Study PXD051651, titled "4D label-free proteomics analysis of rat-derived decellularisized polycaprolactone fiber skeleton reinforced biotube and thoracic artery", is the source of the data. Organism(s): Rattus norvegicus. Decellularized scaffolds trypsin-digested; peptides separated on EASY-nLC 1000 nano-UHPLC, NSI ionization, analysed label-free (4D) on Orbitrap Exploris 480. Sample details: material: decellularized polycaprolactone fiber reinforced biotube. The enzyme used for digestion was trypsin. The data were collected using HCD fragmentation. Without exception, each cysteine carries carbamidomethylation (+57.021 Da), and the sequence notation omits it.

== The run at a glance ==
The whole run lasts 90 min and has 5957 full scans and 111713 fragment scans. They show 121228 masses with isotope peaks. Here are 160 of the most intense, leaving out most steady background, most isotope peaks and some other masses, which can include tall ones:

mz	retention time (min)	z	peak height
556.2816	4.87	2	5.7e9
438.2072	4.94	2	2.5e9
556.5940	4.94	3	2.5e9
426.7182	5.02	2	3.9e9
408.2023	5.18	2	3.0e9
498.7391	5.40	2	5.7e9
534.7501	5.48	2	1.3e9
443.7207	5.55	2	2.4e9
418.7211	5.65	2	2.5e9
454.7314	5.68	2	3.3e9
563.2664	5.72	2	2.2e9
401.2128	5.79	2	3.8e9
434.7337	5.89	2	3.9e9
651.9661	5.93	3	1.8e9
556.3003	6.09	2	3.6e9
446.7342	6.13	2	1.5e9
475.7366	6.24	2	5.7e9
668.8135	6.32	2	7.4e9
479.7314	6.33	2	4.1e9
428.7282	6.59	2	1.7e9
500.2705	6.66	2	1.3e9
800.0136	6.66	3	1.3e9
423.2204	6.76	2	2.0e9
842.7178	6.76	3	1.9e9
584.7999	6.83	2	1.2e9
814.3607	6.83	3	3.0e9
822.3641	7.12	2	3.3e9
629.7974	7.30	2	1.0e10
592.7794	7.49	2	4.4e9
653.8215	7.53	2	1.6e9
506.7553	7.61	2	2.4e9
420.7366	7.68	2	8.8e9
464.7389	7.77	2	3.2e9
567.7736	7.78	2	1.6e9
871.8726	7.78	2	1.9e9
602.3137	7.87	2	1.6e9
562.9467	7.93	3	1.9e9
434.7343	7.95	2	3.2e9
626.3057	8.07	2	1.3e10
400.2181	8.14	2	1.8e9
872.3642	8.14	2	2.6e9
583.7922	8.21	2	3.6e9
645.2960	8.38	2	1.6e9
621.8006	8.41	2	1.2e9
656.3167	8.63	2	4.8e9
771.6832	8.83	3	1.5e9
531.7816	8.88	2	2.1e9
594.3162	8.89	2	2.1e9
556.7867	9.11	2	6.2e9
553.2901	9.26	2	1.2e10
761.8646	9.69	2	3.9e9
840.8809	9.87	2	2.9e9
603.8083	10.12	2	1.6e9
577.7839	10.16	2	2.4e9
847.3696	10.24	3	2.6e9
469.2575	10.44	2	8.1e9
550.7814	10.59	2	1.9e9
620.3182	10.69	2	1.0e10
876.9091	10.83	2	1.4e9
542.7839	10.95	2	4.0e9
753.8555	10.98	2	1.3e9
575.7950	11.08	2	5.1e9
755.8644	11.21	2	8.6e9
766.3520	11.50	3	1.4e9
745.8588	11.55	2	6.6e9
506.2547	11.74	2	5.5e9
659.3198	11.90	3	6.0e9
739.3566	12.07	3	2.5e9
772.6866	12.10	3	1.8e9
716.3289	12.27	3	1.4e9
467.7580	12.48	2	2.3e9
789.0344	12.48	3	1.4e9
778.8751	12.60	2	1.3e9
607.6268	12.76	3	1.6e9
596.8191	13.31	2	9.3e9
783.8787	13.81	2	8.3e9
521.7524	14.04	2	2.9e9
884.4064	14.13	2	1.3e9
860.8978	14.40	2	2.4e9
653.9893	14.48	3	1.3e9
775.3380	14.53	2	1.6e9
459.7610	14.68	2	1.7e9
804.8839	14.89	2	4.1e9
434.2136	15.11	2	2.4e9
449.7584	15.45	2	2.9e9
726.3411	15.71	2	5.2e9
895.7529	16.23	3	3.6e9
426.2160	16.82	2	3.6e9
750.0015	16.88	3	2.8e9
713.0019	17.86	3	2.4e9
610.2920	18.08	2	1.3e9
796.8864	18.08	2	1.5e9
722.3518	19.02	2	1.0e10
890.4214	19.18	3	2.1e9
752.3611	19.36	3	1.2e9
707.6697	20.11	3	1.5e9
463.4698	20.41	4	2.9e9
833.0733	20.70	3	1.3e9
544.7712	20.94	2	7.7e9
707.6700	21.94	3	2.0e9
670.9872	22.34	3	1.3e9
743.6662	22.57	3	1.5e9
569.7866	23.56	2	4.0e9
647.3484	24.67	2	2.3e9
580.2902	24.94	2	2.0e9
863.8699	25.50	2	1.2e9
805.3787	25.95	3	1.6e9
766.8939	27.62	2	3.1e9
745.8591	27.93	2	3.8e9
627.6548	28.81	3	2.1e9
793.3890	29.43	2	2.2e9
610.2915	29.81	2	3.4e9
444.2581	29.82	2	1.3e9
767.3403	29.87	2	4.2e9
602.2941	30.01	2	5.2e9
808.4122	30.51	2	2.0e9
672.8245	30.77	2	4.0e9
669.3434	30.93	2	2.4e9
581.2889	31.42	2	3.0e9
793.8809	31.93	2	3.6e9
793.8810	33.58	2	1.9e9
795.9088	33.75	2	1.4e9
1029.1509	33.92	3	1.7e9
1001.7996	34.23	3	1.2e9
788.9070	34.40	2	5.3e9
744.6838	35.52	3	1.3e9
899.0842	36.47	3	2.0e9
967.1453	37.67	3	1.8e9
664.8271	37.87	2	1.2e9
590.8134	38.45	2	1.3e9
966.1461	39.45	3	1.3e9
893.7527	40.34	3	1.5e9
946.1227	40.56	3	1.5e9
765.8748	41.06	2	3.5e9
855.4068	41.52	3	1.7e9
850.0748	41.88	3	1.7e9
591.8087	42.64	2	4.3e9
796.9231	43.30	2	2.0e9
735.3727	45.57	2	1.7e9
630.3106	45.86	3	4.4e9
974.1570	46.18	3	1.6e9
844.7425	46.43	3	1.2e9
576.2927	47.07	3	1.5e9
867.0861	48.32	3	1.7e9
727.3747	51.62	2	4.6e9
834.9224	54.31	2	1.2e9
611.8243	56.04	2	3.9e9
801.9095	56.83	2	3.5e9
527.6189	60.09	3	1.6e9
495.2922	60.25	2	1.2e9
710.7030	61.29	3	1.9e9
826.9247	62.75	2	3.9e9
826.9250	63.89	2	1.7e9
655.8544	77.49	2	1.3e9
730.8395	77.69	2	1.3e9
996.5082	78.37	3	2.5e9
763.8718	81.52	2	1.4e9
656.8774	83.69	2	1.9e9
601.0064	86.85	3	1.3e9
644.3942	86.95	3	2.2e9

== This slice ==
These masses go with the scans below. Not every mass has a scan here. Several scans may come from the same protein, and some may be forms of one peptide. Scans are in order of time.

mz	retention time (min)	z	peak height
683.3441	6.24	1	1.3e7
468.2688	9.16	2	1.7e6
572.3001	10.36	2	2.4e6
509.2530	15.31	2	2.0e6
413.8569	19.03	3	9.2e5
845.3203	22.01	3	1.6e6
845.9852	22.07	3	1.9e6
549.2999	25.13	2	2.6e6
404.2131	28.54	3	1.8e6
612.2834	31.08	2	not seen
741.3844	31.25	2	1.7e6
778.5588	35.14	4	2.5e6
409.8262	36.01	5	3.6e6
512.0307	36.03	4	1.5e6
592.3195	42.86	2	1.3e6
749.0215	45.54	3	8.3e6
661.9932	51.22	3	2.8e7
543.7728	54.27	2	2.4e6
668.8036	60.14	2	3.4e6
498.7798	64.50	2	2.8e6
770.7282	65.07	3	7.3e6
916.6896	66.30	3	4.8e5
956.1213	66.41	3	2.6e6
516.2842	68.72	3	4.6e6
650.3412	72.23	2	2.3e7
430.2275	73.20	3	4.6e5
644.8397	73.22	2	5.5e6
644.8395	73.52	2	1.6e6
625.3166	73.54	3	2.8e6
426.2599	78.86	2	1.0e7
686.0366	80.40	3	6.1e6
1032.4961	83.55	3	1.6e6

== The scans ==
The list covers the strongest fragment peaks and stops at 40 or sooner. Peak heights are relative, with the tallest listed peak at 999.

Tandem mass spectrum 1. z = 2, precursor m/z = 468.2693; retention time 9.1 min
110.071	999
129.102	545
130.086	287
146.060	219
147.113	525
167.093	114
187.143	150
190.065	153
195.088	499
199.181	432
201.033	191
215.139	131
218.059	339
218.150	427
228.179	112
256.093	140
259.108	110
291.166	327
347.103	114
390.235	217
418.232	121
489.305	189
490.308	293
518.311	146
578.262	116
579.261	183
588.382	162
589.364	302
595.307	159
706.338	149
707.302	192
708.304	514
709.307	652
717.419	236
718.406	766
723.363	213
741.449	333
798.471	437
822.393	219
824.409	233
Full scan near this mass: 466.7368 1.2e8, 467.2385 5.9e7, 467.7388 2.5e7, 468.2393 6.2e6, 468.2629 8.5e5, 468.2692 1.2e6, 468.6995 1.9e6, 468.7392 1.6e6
Identified fragments:
immonium H: 110.071
y1-H2O: 129.102
y1: 147.113
b2: 195.088
y8: 798.471
y2: 218.150
y7: 741.449
y1-NH3: 130.086
b5: 518.311
y4: 418.232
a2: 167.093
Potential peptides: {"HGPLIAEAK": "very high"}
Source protein: Tenascin XB (Tnxb, A0A8I6AJ44)

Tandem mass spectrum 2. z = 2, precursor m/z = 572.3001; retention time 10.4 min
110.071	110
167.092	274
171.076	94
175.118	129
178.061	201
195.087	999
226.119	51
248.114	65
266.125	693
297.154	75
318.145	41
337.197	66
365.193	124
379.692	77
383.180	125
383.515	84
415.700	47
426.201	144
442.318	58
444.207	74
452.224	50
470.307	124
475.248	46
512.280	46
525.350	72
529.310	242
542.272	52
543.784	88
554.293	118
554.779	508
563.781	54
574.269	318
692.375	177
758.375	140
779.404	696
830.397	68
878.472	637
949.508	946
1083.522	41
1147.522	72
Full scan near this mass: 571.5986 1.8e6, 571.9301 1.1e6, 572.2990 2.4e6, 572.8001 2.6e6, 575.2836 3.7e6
Identified fragments:
b2: 195.087
y9: 949.508
y7: 779.404
b3: 266.125
y8: 878.472
a2: 167.092
y5: 529.310
y6: 692.375
y1: 175.118
b4: 365.193
immonium H: 110.071
y10++: 543.784
a4: 337.197
b3-H2O: 248.114
prec-NH3++: 563.781
b5: 452.224
y5-NH3: 512.280
Potential peptides: {"GHAVSYPASVR": "very high"}
Source protein: Tenascin XB (Tnxb, A0A8I6AJ44)

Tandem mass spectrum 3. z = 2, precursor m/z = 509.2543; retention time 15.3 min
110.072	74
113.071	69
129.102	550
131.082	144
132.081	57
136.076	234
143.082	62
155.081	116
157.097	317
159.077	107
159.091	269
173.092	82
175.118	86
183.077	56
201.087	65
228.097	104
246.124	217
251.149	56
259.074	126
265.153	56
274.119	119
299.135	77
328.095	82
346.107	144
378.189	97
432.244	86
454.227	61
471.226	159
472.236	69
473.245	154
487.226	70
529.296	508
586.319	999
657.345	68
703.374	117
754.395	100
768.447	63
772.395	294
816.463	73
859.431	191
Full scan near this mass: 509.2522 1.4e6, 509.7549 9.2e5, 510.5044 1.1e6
Identified fragments:
y6: 586.319
y1-H2O: 129.102
y5: 529.296
y7: 772.395
immonium W: 159.091
int(SW-CO): 246.124
y8: 859.431
a2: 131.082
int(SW): 274.119
int(GP): 155.081
b2: 159.077
b3-H2O: 228.097
y7-H2O: 754.395
y7-NH3++: 378.189
y4: 432.244
y9-NH3++: 472.236
y5++: 265.153
Potential peptides: {"GTSWGPPTSK": "very high"}
Source protein: Tenascin XB (Tnxb, A0A8I6AJ44)

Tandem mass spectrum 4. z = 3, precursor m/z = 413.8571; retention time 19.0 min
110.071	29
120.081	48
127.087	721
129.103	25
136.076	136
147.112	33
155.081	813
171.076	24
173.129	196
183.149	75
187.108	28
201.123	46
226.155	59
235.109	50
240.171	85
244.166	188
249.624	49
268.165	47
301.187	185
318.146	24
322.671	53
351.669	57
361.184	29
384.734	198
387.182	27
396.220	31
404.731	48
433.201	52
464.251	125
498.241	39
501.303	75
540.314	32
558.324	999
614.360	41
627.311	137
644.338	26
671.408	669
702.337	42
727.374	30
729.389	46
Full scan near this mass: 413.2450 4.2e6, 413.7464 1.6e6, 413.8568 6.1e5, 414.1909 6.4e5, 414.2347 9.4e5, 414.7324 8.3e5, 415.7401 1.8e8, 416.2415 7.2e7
Identified fragments:
immonium Y: 136.076
y6++: 351.669
y7++: 433.201
y4++: 249.624
immonium F: 120.081
y6: 702.337
y4: 498.241
immonium H: 110.071
y3: 361.184
Potential peptides: {"M[Oxidation]NLYGFHEGR": "high"}
Source protein: Tenascin XB (Tnxb, A0A8I6AJ44)
Likely also present: GPIGSIGPK (2+), giving y1 147.112, b2 155.081, y2 244.166, b3 268.165, y3 301.187, y5 501.303, y6 558.324, y7 671.408

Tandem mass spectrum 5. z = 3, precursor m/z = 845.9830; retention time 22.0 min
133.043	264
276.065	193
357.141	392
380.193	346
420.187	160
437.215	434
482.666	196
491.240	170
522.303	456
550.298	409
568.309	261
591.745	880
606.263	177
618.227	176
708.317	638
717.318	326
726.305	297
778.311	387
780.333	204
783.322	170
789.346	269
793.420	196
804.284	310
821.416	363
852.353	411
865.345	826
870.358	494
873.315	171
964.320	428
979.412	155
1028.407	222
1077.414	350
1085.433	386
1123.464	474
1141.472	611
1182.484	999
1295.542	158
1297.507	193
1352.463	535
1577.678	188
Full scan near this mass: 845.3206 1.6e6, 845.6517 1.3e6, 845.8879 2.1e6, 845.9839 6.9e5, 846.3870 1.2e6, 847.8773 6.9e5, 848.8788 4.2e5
Identified fragments:
y11: 1182.484
y11++: 591.745
y8: 865.345
b11: 1352.463
b8: 964.320
y7: 778.311
y10: 1085.433
b9: 1077.414
b7: 804.284
immonium C(cam): 133.043
y9: 1028.407
b8++: 482.666
int(CD): 276.065
y12: 1297.507
y5: 606.263
b5: 618.227
y4: 491.240
Potential peptides: {"GRCEDGECICDPGYSGDDCGVR picked at isotope +2": "high"}
Source protein: Tenascin XB (Tnxb, A0A8I6AJ44)

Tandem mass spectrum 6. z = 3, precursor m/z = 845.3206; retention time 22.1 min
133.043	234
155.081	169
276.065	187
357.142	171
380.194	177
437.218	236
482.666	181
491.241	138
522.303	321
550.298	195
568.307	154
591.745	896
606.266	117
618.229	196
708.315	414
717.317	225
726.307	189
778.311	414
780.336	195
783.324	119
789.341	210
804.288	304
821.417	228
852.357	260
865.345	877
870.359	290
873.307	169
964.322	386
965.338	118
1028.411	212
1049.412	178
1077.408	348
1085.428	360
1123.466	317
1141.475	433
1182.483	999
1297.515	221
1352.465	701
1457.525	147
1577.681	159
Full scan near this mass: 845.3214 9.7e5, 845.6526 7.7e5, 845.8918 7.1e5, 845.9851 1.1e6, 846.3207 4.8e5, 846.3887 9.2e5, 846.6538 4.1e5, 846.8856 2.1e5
Identified fragments:
y11: 1182.483
y11++: 591.745
y8: 865.345
b11: 1352.465
y7: 778.311
b8: 964.322
y10: 1085.428
b9: 1077.408
b7: 804.288
immonium C(cam): 133.043
y12: 1297.515
y9: 1028.411
b5: 618.229
int(CD): 276.065
b8++: 482.666
a9: 1049.412
int(PG): 155.081
y4: 491.241
y5: 606.266
Potential peptides: {"GRCEDGECICDPGYSGDDCGVR": "very high"}
Source protein: Tenascin XB (Tnxb, A0A8I6AJ44)

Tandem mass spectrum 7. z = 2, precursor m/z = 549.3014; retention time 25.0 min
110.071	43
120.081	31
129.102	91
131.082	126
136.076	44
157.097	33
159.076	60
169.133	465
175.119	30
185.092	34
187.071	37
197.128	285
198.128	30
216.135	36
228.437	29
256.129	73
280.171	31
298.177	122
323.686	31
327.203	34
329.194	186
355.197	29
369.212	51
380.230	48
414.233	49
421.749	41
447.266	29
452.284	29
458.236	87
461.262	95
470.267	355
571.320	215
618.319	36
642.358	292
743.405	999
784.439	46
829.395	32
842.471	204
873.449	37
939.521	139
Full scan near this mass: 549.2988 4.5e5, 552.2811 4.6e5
Identified fragments:
y7: 743.405
int(PV-CO): 169.133
y9++: 470.267
y6: 642.358
int(PV): 197.128
y5: 571.320
y8: 842.471
y3: 329.194
y9: 939.521
a2: 131.082
int(PVT): 298.177
y9-H2O++: 461.262
y4: 458.236
b3: 256.129
b2: 159.076
int(APVT): 369.212
a4: 327.203
y1: 175.119
b4: 355.197
Potential peptides: {"SAPVTALEPGR": "very high"}
Source protein: Tenascin XB (Tnxb, A0A8I6AJ44)

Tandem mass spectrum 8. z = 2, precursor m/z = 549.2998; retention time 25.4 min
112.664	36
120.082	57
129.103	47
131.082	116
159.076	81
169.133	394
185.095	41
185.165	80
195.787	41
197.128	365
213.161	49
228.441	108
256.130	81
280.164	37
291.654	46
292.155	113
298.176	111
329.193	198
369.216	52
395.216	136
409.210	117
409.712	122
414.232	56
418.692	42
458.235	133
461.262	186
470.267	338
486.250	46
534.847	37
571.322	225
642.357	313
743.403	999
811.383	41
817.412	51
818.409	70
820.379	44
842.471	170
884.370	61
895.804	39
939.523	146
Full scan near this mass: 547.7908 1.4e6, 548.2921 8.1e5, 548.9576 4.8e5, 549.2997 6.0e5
Same precursor as scan 7 and at about the same time. The peaks in common include scan 7's y3, y4, y5, y6, y7, y8, y9 and y9++.
Identified fragments:
y7: 743.403
int(PV-CO): 169.133
int(PV): 197.128
y9++: 470.267
y6: 642.357
y5: 571.322
y3: 329.193
y9-H2O++: 461.262
y8: 842.471
y9: 939.523
y4: 458.235
a2: 131.082
int(PVT): 298.176
b2: 159.076
b3: 256.130
int(PVT-H2O): 280.164
Potential peptides: {"SAPVTALEPGR": "very high"}
Source protein: Tenascin XB (Tnxb, A0A8I6AJ44)

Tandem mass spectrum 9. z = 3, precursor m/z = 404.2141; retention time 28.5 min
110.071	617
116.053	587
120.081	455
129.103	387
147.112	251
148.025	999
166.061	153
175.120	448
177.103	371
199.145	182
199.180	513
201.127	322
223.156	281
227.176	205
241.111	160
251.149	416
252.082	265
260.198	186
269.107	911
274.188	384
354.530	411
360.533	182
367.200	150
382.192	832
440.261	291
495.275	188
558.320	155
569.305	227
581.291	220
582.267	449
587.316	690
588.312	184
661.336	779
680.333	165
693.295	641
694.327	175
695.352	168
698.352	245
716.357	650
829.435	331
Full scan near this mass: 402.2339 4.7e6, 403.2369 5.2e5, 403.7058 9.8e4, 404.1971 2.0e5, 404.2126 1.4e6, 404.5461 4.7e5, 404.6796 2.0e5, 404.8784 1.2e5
Identified fragments:
b2: 269.107
b3: 382.192
y5: 587.316
y6: 716.357
immonium H: 110.071
y1: 175.120
y2: 274.188
y7: 829.435
y4-H2O: 440.261
y6-H2O: 698.352
y5-H2O: 569.305
b4: 495.275
y9+++: 360.533
a2: 241.111
Potential peptides: {"MHLLEET[Dehydrated]TVR": "low", "MHLLEETT[Dehydrated]VR": "low"}
The doubt is over which residue is modified.
Source protein: Tenascin XB (Tnxb, A0A8I6AJ44)

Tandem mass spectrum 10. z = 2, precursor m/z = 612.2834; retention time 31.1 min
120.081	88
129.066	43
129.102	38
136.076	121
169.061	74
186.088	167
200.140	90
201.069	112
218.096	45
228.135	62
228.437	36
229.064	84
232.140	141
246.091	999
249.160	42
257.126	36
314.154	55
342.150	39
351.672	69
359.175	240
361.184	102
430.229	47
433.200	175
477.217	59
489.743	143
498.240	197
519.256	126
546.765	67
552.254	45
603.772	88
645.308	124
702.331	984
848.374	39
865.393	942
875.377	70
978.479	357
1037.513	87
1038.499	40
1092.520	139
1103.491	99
Against scan 4, the neutral mass is about 16.00 Da lighter. Shared peaks include scan 4's y3, y4, y6, y6++ and y7++.
Identified fragments:
b2: 246.091
y6: 702.331
y7: 865.393
y8: 978.479
b3: 359.175
y4: 498.240
y7++: 433.200
y8++: 489.743
y2: 232.140
y9: 1092.520
y5: 645.308
immonium Y: 136.076
y3: 361.184
int(NL-CO): 200.140
prec-NH3++: 603.772
immonium F: 120.081
b2-NH3: 229.064
y6++: 351.672
y9++: 546.765
int(NL): 228.135
y5-H2O++: 314.154
a2: 218.096
y7-NH3: 848.374
b3-NH3: 342.150
Potential peptides: {"MNLYGFHEGR": "very high"}
Source protein: Tenascin XB (Tnxb, A0A8I6AJ44)

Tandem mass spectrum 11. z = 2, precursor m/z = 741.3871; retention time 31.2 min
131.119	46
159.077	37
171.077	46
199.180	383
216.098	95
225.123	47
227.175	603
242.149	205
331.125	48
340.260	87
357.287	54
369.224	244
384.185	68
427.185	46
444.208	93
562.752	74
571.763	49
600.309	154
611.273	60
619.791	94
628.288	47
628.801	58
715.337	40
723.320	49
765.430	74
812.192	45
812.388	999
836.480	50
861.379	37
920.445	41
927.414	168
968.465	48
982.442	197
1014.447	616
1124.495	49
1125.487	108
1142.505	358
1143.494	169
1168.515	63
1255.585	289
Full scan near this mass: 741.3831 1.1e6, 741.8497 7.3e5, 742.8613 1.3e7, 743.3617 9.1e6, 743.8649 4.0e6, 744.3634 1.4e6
Identified fragments:
y8: 812.388
y10: 1014.447
b2: 227.175
a2: 199.180
y11: 1142.505
y12: 1255.585
y3: 369.224
int(LQ): 242.149
y9: 927.414
y6: 600.309
y11-NH3: 1125.487
int(QS): 216.098
y12-NH3++: 619.791
int(LQSD): 444.208
b3: 340.260
y11-H2O++: 562.752
y11-H2O: 1124.495
int(QSD): 331.125
y7: 715.337
Potential peptides: {"ILLQSDPDSGSPPR": "high"}
Source protein: Tenascin XB (Tnxb, A0A8I6AJ44)

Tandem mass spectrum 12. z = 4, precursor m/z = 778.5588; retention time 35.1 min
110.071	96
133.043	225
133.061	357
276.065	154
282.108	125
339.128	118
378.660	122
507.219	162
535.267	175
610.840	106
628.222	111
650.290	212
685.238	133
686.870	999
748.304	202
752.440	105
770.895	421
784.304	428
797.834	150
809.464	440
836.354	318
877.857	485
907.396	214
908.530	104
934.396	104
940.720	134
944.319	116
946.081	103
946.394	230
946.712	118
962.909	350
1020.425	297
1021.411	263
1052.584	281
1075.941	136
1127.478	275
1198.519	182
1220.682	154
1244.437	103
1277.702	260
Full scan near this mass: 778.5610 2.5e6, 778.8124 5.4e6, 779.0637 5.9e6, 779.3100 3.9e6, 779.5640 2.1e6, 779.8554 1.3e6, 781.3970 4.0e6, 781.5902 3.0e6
Identified fragments:
y15++: 877.857
b7: 784.304
y17++: 962.909
y7: 836.354
y18++: 1020.425
y10: 1127.478
immonium C(cam): 133.043
y8: 907.396
y5: 650.290
y13++: 748.304
y11: 1198.519
y4: 535.267
b2: 276.065
y14++: 797.834
y19-NH3++: 1075.941
b6: 685.238
b8: 944.319
b5: 628.222
y16++: 934.396
b11: 1244.437
immonium H: 110.071
Potential peptides: {"DCSQHGVCQDGLCVCHAGYAGEDCSIR": "very high"}
Source protein: Tenascin XB (Tnxb, A0A8I6AJ44)

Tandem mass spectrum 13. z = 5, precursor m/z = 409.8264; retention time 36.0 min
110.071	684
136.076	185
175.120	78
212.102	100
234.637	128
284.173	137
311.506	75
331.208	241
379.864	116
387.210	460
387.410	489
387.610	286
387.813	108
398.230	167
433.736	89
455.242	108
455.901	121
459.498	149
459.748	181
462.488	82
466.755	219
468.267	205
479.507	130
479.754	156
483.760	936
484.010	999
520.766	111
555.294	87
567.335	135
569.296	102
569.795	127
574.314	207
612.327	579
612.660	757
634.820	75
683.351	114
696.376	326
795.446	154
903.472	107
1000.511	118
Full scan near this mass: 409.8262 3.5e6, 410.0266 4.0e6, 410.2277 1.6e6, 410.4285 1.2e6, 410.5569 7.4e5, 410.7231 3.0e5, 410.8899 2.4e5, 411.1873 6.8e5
Identified fragments:
y16+++ M+1: 612.660
immonium H: 110.071
y16+++: 612.327
y17^5 M+1: 387.410
y17^5: 387.210
y6: 696.376
y17^5 M+2: 387.610
y3: 331.208
y8++: 466.755
y15+++: 574.314
y4: 468.267
immonium Y: 136.076
y7++: 398.230
y7: 795.446
y5++: 284.173
y5: 567.335
y4++: 234.637
y17^5 M+3: 387.813
y1: 175.120
y8+++: 311.506
Potential peptides: {"LPNLRPGTTYHVEVHGVR": "very high"}
Source protein: Tenascin XB (Tnxb, A0A8I6AJ44)

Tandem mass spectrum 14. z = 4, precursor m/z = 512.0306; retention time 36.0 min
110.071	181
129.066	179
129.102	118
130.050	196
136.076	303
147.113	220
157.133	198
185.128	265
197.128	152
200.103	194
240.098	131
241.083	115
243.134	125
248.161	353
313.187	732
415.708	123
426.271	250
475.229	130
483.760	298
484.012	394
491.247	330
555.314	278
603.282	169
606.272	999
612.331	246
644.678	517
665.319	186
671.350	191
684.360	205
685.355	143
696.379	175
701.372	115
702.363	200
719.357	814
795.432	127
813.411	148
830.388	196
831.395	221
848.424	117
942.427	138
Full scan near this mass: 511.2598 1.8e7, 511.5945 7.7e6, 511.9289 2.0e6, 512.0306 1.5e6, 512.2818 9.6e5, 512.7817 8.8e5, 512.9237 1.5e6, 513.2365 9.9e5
The same neutral mass as scan 13, at another charge and at about the same time. The peaks in common include that scan's y6, y7 and y16+++.
Identified fragments:
y17+++: 644.678
y17++++ M+1: 484.012
immonium Y: 136.076
y17++++: 483.760
y16+++: 612.331
immonium H: 110.071
y6: 696.379
y7: 795.432
Potential peptides: {"LPNLRPGTTYHVEVHGVR": "low"}
Source protein: Tenascin XB (Tnxb, A0A8I6AJ44), if the peptide is right
Likely also present: IAQLEEQLDNETK (3+), giving y1 147.113, b2 185.128, y2 248.161, b3 313.187, b4 426.271, y4 491.247, b5 555.314, y5 606.272, b6 684.360, y6 719.357

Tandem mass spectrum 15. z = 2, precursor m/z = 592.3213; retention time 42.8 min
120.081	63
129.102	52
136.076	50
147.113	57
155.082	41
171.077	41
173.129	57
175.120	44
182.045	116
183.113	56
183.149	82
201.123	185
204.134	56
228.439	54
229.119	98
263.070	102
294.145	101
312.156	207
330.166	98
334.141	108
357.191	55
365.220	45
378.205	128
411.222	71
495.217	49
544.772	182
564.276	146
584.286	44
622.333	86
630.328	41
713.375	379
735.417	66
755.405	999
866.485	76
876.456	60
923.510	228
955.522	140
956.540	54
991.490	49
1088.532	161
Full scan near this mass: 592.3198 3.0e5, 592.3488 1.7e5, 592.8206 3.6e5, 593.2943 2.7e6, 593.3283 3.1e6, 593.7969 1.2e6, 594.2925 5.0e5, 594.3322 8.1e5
Identified fragments:
y7: 755.405
b3-H2O: 312.156
a2: 201.123
y9: 955.522
y7++: 378.205
b3: 330.166
b2: 229.119
b4-H2O: 411.222
y1: 175.120
int(PG): 155.082
Potential peptides: {"EVTVPGLEPSR": "high"}
Source protein: Tenascin XB (Tnxb, A0A8I6AJ44)

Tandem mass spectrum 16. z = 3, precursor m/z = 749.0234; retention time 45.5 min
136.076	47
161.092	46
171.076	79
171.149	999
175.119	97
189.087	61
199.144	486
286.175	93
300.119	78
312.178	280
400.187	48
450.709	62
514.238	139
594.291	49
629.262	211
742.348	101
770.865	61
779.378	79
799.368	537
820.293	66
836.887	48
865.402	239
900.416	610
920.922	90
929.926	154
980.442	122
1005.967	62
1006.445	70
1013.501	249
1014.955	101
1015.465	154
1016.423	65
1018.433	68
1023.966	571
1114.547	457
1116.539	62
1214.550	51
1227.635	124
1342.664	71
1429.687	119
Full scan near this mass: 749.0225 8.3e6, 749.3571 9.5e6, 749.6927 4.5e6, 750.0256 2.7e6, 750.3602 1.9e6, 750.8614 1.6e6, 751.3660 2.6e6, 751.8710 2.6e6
Identified fragments:
a2: 171.149
y8: 900.416
y19++: 1023.966
y7: 799.368
b2: 199.144
y10: 1114.547
y2: 312.178
y9: 1013.501
y16++: 865.402
y5: 629.262
y17++: 929.926
y19-H2O++ M+1: 1015.465
y4: 514.238
y11: 1227.635
y18++: 980.442
y13: 1429.687
y6: 742.348
y19-H2O++: 1014.955
y1: 175.119
b3: 286.175
y17-H2O++: 920.922
int(ST-H2O): 171.076
y14++: 779.378
y12: 1342.664
b10: 1018.433
y8++: 450.709
y14-NH3++: 770.865
int(ST): 189.087
b12-H2O: 1214.550
y7++: 400.187
y15++: 836.887
int(ST-CO): 161.092
Potential peptides: {"VVSTEGDQSDITLTGLDSDHR": "very high"}
Source protein: Tenascin XB (Tnxb, A0A8I6AJ44)

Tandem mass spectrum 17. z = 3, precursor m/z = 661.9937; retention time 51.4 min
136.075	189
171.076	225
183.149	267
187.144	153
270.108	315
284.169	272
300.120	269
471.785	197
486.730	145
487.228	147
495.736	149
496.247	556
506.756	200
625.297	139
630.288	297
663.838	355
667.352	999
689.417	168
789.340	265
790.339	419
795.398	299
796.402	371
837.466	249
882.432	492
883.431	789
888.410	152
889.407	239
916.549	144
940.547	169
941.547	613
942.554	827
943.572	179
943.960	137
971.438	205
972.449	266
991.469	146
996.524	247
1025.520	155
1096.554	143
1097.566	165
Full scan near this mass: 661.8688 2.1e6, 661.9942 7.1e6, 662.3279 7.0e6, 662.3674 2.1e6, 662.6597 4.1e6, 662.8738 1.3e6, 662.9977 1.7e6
Identified fragments:
y4: 496.247
y8: 882.432
y7: 795.398
y2: 284.169
b9-NH3: 972.449
b7: 789.340
b9-H2O: 971.438
immonium Y: 136.075
y10 M+1: 1097.566
b8: 888.410
y10: 1096.554
y5: 625.297
Potential peptides: {"VPGYEDQVTISGLEPDHK": "high"}
Source protein: Tenascin XB (Tnxb, A0A8I6AJ44)

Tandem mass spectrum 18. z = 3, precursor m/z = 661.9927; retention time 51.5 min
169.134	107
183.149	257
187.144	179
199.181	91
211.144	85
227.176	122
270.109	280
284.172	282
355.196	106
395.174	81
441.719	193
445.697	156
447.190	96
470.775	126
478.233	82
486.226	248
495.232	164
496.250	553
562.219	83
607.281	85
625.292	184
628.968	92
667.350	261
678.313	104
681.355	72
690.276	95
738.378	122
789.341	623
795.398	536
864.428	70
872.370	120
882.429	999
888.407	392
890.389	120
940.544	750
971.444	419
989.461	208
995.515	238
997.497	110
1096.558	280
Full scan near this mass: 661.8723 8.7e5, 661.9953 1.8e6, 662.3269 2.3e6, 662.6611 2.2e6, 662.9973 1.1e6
Same precursor as scan 17 and at about the same time. The peaks in common include scan 17's b7, b8, y2, y4, y5, y7, y8 and y10.
Identified fragments:
y8: 882.429
b7: 789.341
y4: 496.250
y7: 795.398
b9-H2O: 971.444
b8: 888.407
y2: 284.172
y10: 1096.558
y9: 995.515
b9: 989.461
y8++: 441.719
y5: 625.292
y6: 738.378
a2: 169.134
int(PGYE): 447.190
int(PGYEDQ): 690.276
y17+++: 628.968
y5-H2O: 607.281
y8-H2O: 864.428
Potential peptides: {"VPGYEDQVTISGLEPDHK": "very high"}
Source protein: Tenascin XB (Tnxb, A0A8I6AJ44)

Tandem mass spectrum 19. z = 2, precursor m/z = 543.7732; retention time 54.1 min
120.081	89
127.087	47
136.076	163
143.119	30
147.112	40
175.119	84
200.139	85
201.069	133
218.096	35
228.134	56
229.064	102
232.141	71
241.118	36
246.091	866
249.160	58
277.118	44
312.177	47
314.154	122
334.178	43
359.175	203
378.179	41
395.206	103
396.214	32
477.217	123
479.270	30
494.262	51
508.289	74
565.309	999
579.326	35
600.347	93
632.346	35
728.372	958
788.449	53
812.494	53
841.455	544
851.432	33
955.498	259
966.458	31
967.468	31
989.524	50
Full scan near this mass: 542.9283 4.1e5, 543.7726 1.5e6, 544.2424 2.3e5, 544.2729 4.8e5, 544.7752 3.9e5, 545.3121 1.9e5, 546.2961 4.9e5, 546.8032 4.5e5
Identified fragments:
y5: 565.309
y6: 728.372
b2: 246.091
y7: 841.455
y8: 955.498
b3: 359.175
immonium Y: 136.076
y3: 395.206
b2-NH3: 229.064
int(NL-CO): 200.139
y1: 175.119
y4: 508.289
y2: 232.141
int(NL): 228.134
int(LYG): 334.178
y3-NH3: 378.179
a2: 218.096
Potential peptides: {"MNLYGLYGR": "very high"}
Source protein: Tenascin XB (Tnxb, A0A8I6AJ44)

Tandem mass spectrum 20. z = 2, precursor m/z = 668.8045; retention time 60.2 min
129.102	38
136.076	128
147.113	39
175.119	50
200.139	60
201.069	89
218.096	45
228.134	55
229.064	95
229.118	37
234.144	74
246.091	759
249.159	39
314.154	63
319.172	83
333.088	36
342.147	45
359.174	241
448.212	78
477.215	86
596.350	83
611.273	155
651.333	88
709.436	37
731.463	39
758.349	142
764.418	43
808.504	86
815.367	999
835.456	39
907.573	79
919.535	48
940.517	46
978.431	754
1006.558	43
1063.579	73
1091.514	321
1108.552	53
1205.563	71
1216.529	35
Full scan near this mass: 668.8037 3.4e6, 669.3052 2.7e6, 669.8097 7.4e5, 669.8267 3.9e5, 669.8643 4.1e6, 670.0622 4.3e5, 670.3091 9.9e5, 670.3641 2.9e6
Identified fragments:
y7: 815.367
b2: 246.091
y8: 978.431
y9: 1091.514
b3: 359.174
y5: 611.273
y6: 758.349
immonium Y: 136.076
b2-NH3: 229.064
y3: 319.172
y4: 448.212
y10: 1205.563
int(NL-CO): 200.139
int(NL): 228.134
y1: 175.119
b3-NH3: 342.147
a2: 218.096
Potential peptides: {"MNLYGFYEGSR": "very high"}
Source protein: Tenascin XB (Tnxb, A0A8I6AJ44)

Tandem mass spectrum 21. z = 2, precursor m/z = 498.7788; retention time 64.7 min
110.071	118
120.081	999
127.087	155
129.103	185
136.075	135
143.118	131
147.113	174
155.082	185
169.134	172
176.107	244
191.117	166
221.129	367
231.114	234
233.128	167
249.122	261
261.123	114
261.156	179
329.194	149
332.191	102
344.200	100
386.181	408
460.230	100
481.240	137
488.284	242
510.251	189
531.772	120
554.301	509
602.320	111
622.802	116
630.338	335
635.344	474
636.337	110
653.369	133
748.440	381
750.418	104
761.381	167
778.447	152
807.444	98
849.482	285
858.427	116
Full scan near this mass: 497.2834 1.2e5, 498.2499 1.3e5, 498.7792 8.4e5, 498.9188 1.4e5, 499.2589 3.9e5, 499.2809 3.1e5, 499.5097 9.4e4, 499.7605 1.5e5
Identified fragments:
immonium F: 120.081
y6: 635.344
y7: 748.440
a2: 221.129
y8: 849.482
b2: 249.122
y5: 488.284
b2-H2O: 231.114
y1-H2O: 129.103
y2: 261.156
y1: 147.113
y3: 332.191
b3-H2O: 344.200
Potential peptides: {"FTLFGVANK": "very high"}
Source protein: Tenascin XB (Tnxb, A0A8I6AJ44)

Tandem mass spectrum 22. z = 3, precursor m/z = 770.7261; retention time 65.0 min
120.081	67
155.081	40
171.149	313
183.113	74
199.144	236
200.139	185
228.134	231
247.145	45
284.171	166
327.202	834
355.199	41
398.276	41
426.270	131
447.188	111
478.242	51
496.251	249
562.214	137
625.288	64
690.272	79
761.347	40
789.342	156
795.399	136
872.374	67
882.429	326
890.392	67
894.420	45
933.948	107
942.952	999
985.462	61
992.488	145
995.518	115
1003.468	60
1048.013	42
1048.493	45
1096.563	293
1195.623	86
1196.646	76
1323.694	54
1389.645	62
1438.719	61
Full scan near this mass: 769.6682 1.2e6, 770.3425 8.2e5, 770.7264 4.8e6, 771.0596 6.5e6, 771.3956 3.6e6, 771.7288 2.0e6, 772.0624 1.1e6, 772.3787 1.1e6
Against scan 17, the neutral mass is about 326.20 Da heavier. Recurring here: that scan's y2, y4, y5, y7, y8 and y10.
Identified fragments:
y17++: 942.952
b3: 327.202
y8: 882.429
a2: 171.149
y10: 1096.563
y4: 496.251
b2: 199.144
int(VQ): 228.134
int(VQ-CO): 200.139
y2: 284.171
y18++: 992.488
int(PGYED): 562.214
y7: 795.399
b4: 426.270
y9: 995.518
int(PGYE): 447.188
y17-H2O++: 933.948
y11: 1195.623
int(PGYEDQ): 690.272
y5: 625.288
y13: 1438.719
y12: 1323.694
y4-H2O: 478.242
y16++: 894.420
y19-NH3++: 1048.013
a4: 398.276
int(PG): 155.081
Potential peptides: {"VVQVPGYEDQVTISGLEPDHK": "very high"}
Source protein: Tenascin XB (Tnxb, A0A8I6AJ44)

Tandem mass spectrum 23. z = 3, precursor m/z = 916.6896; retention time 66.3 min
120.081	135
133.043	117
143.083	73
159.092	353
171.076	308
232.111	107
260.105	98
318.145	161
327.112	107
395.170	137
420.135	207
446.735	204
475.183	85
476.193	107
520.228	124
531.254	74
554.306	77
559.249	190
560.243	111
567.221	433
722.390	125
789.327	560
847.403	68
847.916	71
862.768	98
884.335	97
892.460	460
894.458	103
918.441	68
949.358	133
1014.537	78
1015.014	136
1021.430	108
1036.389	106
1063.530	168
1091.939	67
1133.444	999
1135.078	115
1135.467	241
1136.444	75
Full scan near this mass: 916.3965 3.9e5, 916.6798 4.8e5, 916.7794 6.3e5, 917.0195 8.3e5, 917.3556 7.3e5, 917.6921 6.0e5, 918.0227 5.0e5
Identified fragments:
y10: 1133.444
y7: 789.327
y10++: 567.221
immonium W: 159.092
b3: 420.135
int(PGYSGP): 559.249
int(PGY): 318.145
y7++: 395.170
immonium F: 120.081
y8: 949.358
y4: 520.228
a1: 133.043
a2: 232.111
y9: 1036.389
b2: 260.105
b7: 884.335
y8++: 475.183
Potential peptides: {"CVCFPGYSGPSCGWPSCPGDCQGR": "high"}
Source protein: Tenascin XB (Tnxb, A0A8I6AJ44)

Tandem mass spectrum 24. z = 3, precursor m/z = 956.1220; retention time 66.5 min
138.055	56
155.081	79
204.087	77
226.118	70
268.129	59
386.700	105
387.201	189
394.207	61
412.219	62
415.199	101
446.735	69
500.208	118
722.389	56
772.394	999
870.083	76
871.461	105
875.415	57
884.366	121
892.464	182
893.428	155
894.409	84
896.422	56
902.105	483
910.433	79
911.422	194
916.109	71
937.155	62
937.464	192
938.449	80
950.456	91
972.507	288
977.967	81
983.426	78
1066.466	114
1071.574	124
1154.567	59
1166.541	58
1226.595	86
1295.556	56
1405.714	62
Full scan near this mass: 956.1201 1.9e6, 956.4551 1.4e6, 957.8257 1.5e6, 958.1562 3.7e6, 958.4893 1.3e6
Identified fragments:
y7: 772.394
y9: 972.507
b9: 911.422
y7++ M+1: 387.201
y10: 1071.574
b5: 500.208
y8: 871.461
y7++: 386.700
y18++: 977.967
int(PG): 155.081
int(QP): 226.118
int(PQSV): 412.219
Potential peptides: {"DAQGQPQSVPIEGDENEVTVPGLESNR picked at isotope +1": "low"}
Source protein: Tenascin XB (Tnxb, A0A8I6AJ44), if the peptide is right

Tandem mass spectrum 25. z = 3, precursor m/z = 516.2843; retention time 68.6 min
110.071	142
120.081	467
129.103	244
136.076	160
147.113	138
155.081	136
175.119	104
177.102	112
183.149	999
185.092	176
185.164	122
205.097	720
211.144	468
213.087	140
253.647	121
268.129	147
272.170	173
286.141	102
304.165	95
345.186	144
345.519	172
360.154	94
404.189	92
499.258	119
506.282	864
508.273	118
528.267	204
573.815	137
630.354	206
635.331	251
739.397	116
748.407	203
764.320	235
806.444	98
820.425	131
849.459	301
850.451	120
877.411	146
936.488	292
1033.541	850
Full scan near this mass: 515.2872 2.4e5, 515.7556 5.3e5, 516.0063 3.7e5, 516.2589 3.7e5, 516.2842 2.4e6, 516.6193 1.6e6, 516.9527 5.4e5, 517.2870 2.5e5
Identified fragments:
int(PL-CO): 183.149
y4: 506.282
y9: 1033.541
b2: 205.097
int(PL): 211.144
immonium F: 120.081
y7: 849.459
y8: 936.488
y5: 635.331
int(PSTLE): 528.267
y6: 748.407
int(PS): 185.092
y2: 272.170
int(PST-H2O): 268.129
immonium H: 110.071
y10++: 573.815
y4++: 253.647
y9-H2O++: 508.273
a2: 177.102
y1: 175.119
int(PST): 286.141
b3: 304.165
Potential peptides: {"FGVPLPSTLEPHPR": "very high"}
Source protein: Tenascin XB (Tnxb, A0A8I6AJ44)

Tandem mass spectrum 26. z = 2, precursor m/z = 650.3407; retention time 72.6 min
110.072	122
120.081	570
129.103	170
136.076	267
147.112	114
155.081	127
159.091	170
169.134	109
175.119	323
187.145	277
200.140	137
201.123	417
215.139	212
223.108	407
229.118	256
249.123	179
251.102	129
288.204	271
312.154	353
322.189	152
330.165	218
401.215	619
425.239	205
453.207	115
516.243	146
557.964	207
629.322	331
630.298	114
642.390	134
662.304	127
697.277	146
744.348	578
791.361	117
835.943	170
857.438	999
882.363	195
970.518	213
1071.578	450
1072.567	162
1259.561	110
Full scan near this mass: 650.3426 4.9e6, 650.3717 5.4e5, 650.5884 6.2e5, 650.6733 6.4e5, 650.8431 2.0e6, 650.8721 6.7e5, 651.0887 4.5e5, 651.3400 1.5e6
Identified fragments:
y7: 857.438
y3: 401.215
y6: 744.348
y9: 1071.578
a2: 201.123
b3-H2O: 312.154
y5: 629.322
y1: 175.119
int(TI-CO): 187.145
b2: 229.118
b3: 330.165
y8: 970.518
int(TI): 215.139
b4-H2O: 425.239
y4: 516.243
Potential peptides: {"EVTILDLDPER": "very high"}
Source protein: Tenascin XB (Tnxb, A0A8I6AJ44)

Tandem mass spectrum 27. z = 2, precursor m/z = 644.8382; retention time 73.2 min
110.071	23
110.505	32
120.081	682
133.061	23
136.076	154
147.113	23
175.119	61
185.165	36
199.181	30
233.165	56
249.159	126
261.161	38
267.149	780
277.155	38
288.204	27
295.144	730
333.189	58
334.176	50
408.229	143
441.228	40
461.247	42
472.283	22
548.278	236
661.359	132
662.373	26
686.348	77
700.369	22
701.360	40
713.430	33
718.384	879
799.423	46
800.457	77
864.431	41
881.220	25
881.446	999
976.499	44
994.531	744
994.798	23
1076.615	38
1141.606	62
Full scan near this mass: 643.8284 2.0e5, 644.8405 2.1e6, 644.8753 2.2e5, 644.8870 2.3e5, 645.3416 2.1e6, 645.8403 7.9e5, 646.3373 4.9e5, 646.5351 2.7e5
Identified fragments:
y8: 881.446
y7: 718.384
a2: 267.149
y9: 994.531
b2: 295.144
immonium F: 120.081
y5: 548.278
immonium Y: 136.076
b3: 408.229
y6: 661.359
int(LY-CO): 249.159
y10: 1141.606
y1: 175.119
y3: 333.189
int(FL-CO): 233.165
int(LYG): 334.176
y4: 461.247
y7-NH3: 701.360
y8++: 441.228
int(FL): 261.161
int(LY): 277.155
y7-H2O: 700.369
Potential peptides: {"FFLYGLSQGTR": "very high"}
Source protein: Tenascin XB (Tnxb, A0A8I6AJ44)

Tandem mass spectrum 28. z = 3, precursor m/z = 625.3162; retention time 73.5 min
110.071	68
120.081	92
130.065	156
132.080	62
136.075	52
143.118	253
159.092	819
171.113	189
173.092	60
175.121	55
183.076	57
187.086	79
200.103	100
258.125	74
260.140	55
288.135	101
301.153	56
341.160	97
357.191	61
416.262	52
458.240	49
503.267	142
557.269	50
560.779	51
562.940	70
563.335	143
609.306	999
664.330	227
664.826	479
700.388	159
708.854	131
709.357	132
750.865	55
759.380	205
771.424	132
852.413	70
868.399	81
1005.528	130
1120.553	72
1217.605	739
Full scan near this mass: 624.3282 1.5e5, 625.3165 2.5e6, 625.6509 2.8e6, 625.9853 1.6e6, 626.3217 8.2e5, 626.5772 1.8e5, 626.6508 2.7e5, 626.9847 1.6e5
Identified fragments:
y10++: 609.306
immonium W: 159.092
y10: 1217.605
y11-NH3++: 664.826
a2: 143.118
y11-H2O++: 664.330
y13++: 759.380
b2: 171.113
y5: 700.388
y4: 563.335
y8++: 503.267
y6: 771.424
y12++ M+1: 709.357
y12++: 708.854
y8: 1005.528
int(WT): 288.135
int(AQ): 200.103
immonium F: 120.081
int(AW): 258.125
y9: 1120.553
y14++: 852.413
immonium H: 110.071
b3: 357.191
int(TA): 173.092
int(TAQ): 301.153
y1: 175.121
int(WT-CO): 260.140
y13-NH3++: 750.865
y3: 416.262
y9++: 560.779
b4: 458.240
Potential peptides: {"VAWTAQPDSFAHFQLR": "very high"}
Source protein: Tenascin XB (Tnxb, A0A8I6AJ44)

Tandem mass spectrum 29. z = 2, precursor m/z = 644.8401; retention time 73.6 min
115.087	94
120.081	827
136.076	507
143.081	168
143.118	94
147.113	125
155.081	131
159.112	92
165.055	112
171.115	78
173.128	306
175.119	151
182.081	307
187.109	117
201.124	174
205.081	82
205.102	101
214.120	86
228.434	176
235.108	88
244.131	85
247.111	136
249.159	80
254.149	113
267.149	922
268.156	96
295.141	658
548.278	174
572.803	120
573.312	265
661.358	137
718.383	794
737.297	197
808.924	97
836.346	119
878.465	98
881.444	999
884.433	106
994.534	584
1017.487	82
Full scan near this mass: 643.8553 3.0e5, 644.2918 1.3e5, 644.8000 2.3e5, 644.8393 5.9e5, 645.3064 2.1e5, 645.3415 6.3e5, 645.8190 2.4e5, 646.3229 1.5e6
The same precursor as scan 27 and at about the same time. Recurring here: that scan's b2, y1, y5, y6, y7, y8 and y9.
Identified fragments:
y8: 881.444
a2: 267.149
immonium F: 120.081
y7: 718.383
b2: 295.141
y9: 994.534
immonium Y: 136.076
int(LS-CO): 173.128
y5: 548.278
int(LS): 201.124
y1: 175.119
y6: 661.358
Potential peptides: {"FFLYGLSQGTR": "very high"}
Source protein: Tenascin XB (Tnxb, A0A8I6AJ44)

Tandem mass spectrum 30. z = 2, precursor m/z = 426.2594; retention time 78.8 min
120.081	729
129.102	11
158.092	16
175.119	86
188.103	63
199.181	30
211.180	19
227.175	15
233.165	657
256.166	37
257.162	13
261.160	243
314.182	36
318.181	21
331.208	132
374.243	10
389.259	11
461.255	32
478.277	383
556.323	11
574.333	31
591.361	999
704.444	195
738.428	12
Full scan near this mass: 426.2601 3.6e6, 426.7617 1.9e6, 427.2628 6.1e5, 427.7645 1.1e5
Identified fragments:
y5: 591.361
immonium F: 120.081
a2: 233.165
y4: 478.277
b2: 261.160
y6: 704.444
y3: 331.208
y1: 175.119
y3-NH3: 314.182
y4-NH3: 461.255
y5-NH3: 574.333
int(LL-CO): 199.181
int(LFG): 318.181
y1-NH3: 158.092
int(LL): 227.175
y2-NH3: 257.162
b3: 374.243
Potential peptides: {"FLLFGVR": "very high"}
Source protein: Tenascin XB (Tnxb, A0A8I6AJ44)

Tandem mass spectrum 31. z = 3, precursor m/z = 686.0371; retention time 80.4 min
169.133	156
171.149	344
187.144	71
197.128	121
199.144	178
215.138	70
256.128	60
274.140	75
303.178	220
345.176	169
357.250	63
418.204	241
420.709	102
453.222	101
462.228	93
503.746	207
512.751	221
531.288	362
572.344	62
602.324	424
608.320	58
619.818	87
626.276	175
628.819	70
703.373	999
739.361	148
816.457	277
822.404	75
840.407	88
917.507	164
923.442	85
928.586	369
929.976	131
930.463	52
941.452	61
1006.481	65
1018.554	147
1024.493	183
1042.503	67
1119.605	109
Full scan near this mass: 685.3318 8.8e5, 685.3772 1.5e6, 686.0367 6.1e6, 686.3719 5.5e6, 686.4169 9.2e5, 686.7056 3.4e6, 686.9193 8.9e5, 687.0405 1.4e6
Identified fragments:
y7: 703.373
y6: 602.324
y5: 531.288
a2: 171.149
y8: 816.457
y4: 418.204
y3: 303.178
b2: 199.144
int(PVN[Deamidated]GQE): 626.276
y9: 917.507
int(VP-CO): 169.133
y10: 1018.554
int(VP): 197.128
y11: 1119.605
int(LT-CO): 187.144
int(LT): 215.138
Potential peptides: {"VVPVN[Deamidated]GQELTTTITALDAGR": "high"}
Source protein: Tenascin XB (Tnxb, A0A8I6AJ44)

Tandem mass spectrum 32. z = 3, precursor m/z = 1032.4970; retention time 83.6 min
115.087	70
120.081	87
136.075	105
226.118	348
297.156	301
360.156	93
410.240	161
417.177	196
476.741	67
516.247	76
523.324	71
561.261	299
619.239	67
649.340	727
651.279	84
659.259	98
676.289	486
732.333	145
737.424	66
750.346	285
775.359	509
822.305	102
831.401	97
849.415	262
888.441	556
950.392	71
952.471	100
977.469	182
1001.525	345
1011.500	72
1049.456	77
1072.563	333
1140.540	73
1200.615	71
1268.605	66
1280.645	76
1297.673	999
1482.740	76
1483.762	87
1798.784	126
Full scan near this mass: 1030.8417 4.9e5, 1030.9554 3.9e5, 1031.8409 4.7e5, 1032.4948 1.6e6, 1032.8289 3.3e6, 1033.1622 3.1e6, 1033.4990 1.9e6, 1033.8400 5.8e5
Identified fragments:
y12: 1297.673
y12++: 649.340
y8: 888.441
y7: 775.359
y6: 676.289
int(QP): 226.118
y9: 1001.525
y10: 1072.563
int(PQA): 297.156
y5: 561.261
b7: 750.346
b8: 849.415
b4: 417.177
b9: 977.469
int(PQAL): 410.240
b7-H2O: 732.333
b16: 1798.784
immonium Y: 136.075
y6-NH3: 659.259
b8-H2O: 831.401
int(PFD): 360.156
immonium F: 120.081
b6: 651.279
y14: 1482.740
y12-NH3: 1280.645
b10: 1140.540
y11: 1200.615
int(PQALL): 523.324
b11: 1268.605
Potential peptides: {"GPFDSFVVQYQDTEGQPQALLVDGNQDK": "high"}
Source protein: Tenascin XB (Tnxb, A0A8I6AJ44)

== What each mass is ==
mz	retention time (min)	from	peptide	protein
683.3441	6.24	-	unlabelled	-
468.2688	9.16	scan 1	HGPLIAEAK	Tnxb
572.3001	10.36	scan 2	GHAVSYPASVR	Tnxb
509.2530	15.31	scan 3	GTSWGPPTSK	Tnxb
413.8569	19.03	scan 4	M[Oxidation]NLYGFHEGR	Tnxb
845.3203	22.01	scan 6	GRCEDGECICDPGYSGDDCGVR	Tnxb
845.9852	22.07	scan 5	GRCEDGECICDPGYSGDDCGVR picked at isotope +2	Tnxb
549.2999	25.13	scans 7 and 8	SAPVTALEPGR	Tnxb
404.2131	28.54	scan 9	MHLLEET[Dehydrated]TVR (site uncertain)	Tnxb
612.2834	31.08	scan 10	MNLYGFHEGR	Tnxb
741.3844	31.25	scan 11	ILLQSDPDSGSPPR	Tnxb
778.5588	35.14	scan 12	DCSQHGVCQDGLCVCHAGYAGEDCSIR	Tnxb
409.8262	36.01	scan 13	LPNLRPGTTYHVEVHGVR	Tnxb
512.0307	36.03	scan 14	LPNLRPGTTYHVEVHGVR (uncertain)	Tnxb, if the peptide is right
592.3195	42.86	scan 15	EVTVPGLEPSR	Tnxb
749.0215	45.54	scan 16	VVSTEGDQSDITLTGLDSDHR	Tnxb
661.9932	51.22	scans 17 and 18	VPGYEDQVTISGLEPDHK	Tnxb
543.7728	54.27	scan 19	MNLYGLYGR	Tnxb
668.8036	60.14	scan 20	MNLYGFYEGSR	Tnxb
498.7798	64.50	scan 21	FTLFGVANK	Tnxb
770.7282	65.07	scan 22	VVQVPGYEDQVTISGLEPDHK	Tnxb
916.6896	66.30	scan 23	CVCFPGYSGPSCGWPSCPGDCQGR	Tnxb
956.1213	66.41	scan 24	DAQGQPQSVPIEGDENEVTVPGLESNR picked at isotope +1 (uncertain)	Tnxb, if the peptide is right
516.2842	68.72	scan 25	FGVPLPSTLEPHPR	Tnxb
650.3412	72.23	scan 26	EVTILDLDPER	Tnxb
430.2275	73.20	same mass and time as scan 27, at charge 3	FFLYGLSQGTR	Tnxb
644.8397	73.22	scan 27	FFLYGLSQGTR	Tnxb
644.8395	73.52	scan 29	FFLYGLSQGTR	Tnxb
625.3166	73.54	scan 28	VAWTAQPDSFAHFQLR	Tnxb
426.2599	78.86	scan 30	FLLFGVR	Tnxb
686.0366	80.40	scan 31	VVPVN[Deamidated]GQELTTTITALDAGR	Tnxb
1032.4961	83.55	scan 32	GPFDSFVVQYQDTEGQPQALLVDGNQDK	Tnxb

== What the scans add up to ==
- Scans 1, 2, 3, 4, 5, 6, 7, 8, 9, 10, 11, 12, 13, 15, 16, 17, 18, 19, 20, 21, 22, 23, 25, 26, 27, 28, 29, 30, 31 and 32: 25 peptides of Tenascin XB (Tnxb, A0A8I6AJ44). These scans cover residues 191-214, 370-391, 582-608, 746-755, 814-823, 902-912, 1121-1138, 1209-1224, 1343-1353, 1368-1390, 1454-1462, 1642-1659, 1778-1787, 1861-1871, 1875-1883, 1966-1976, 1980-1986, 2053-2072, 2263-2283, 2719-2729, 3027-3047, 3746-3773, 3787-3797 and 3854-3867 of its 4433 residues. Scans 14 and 24 may belong here too.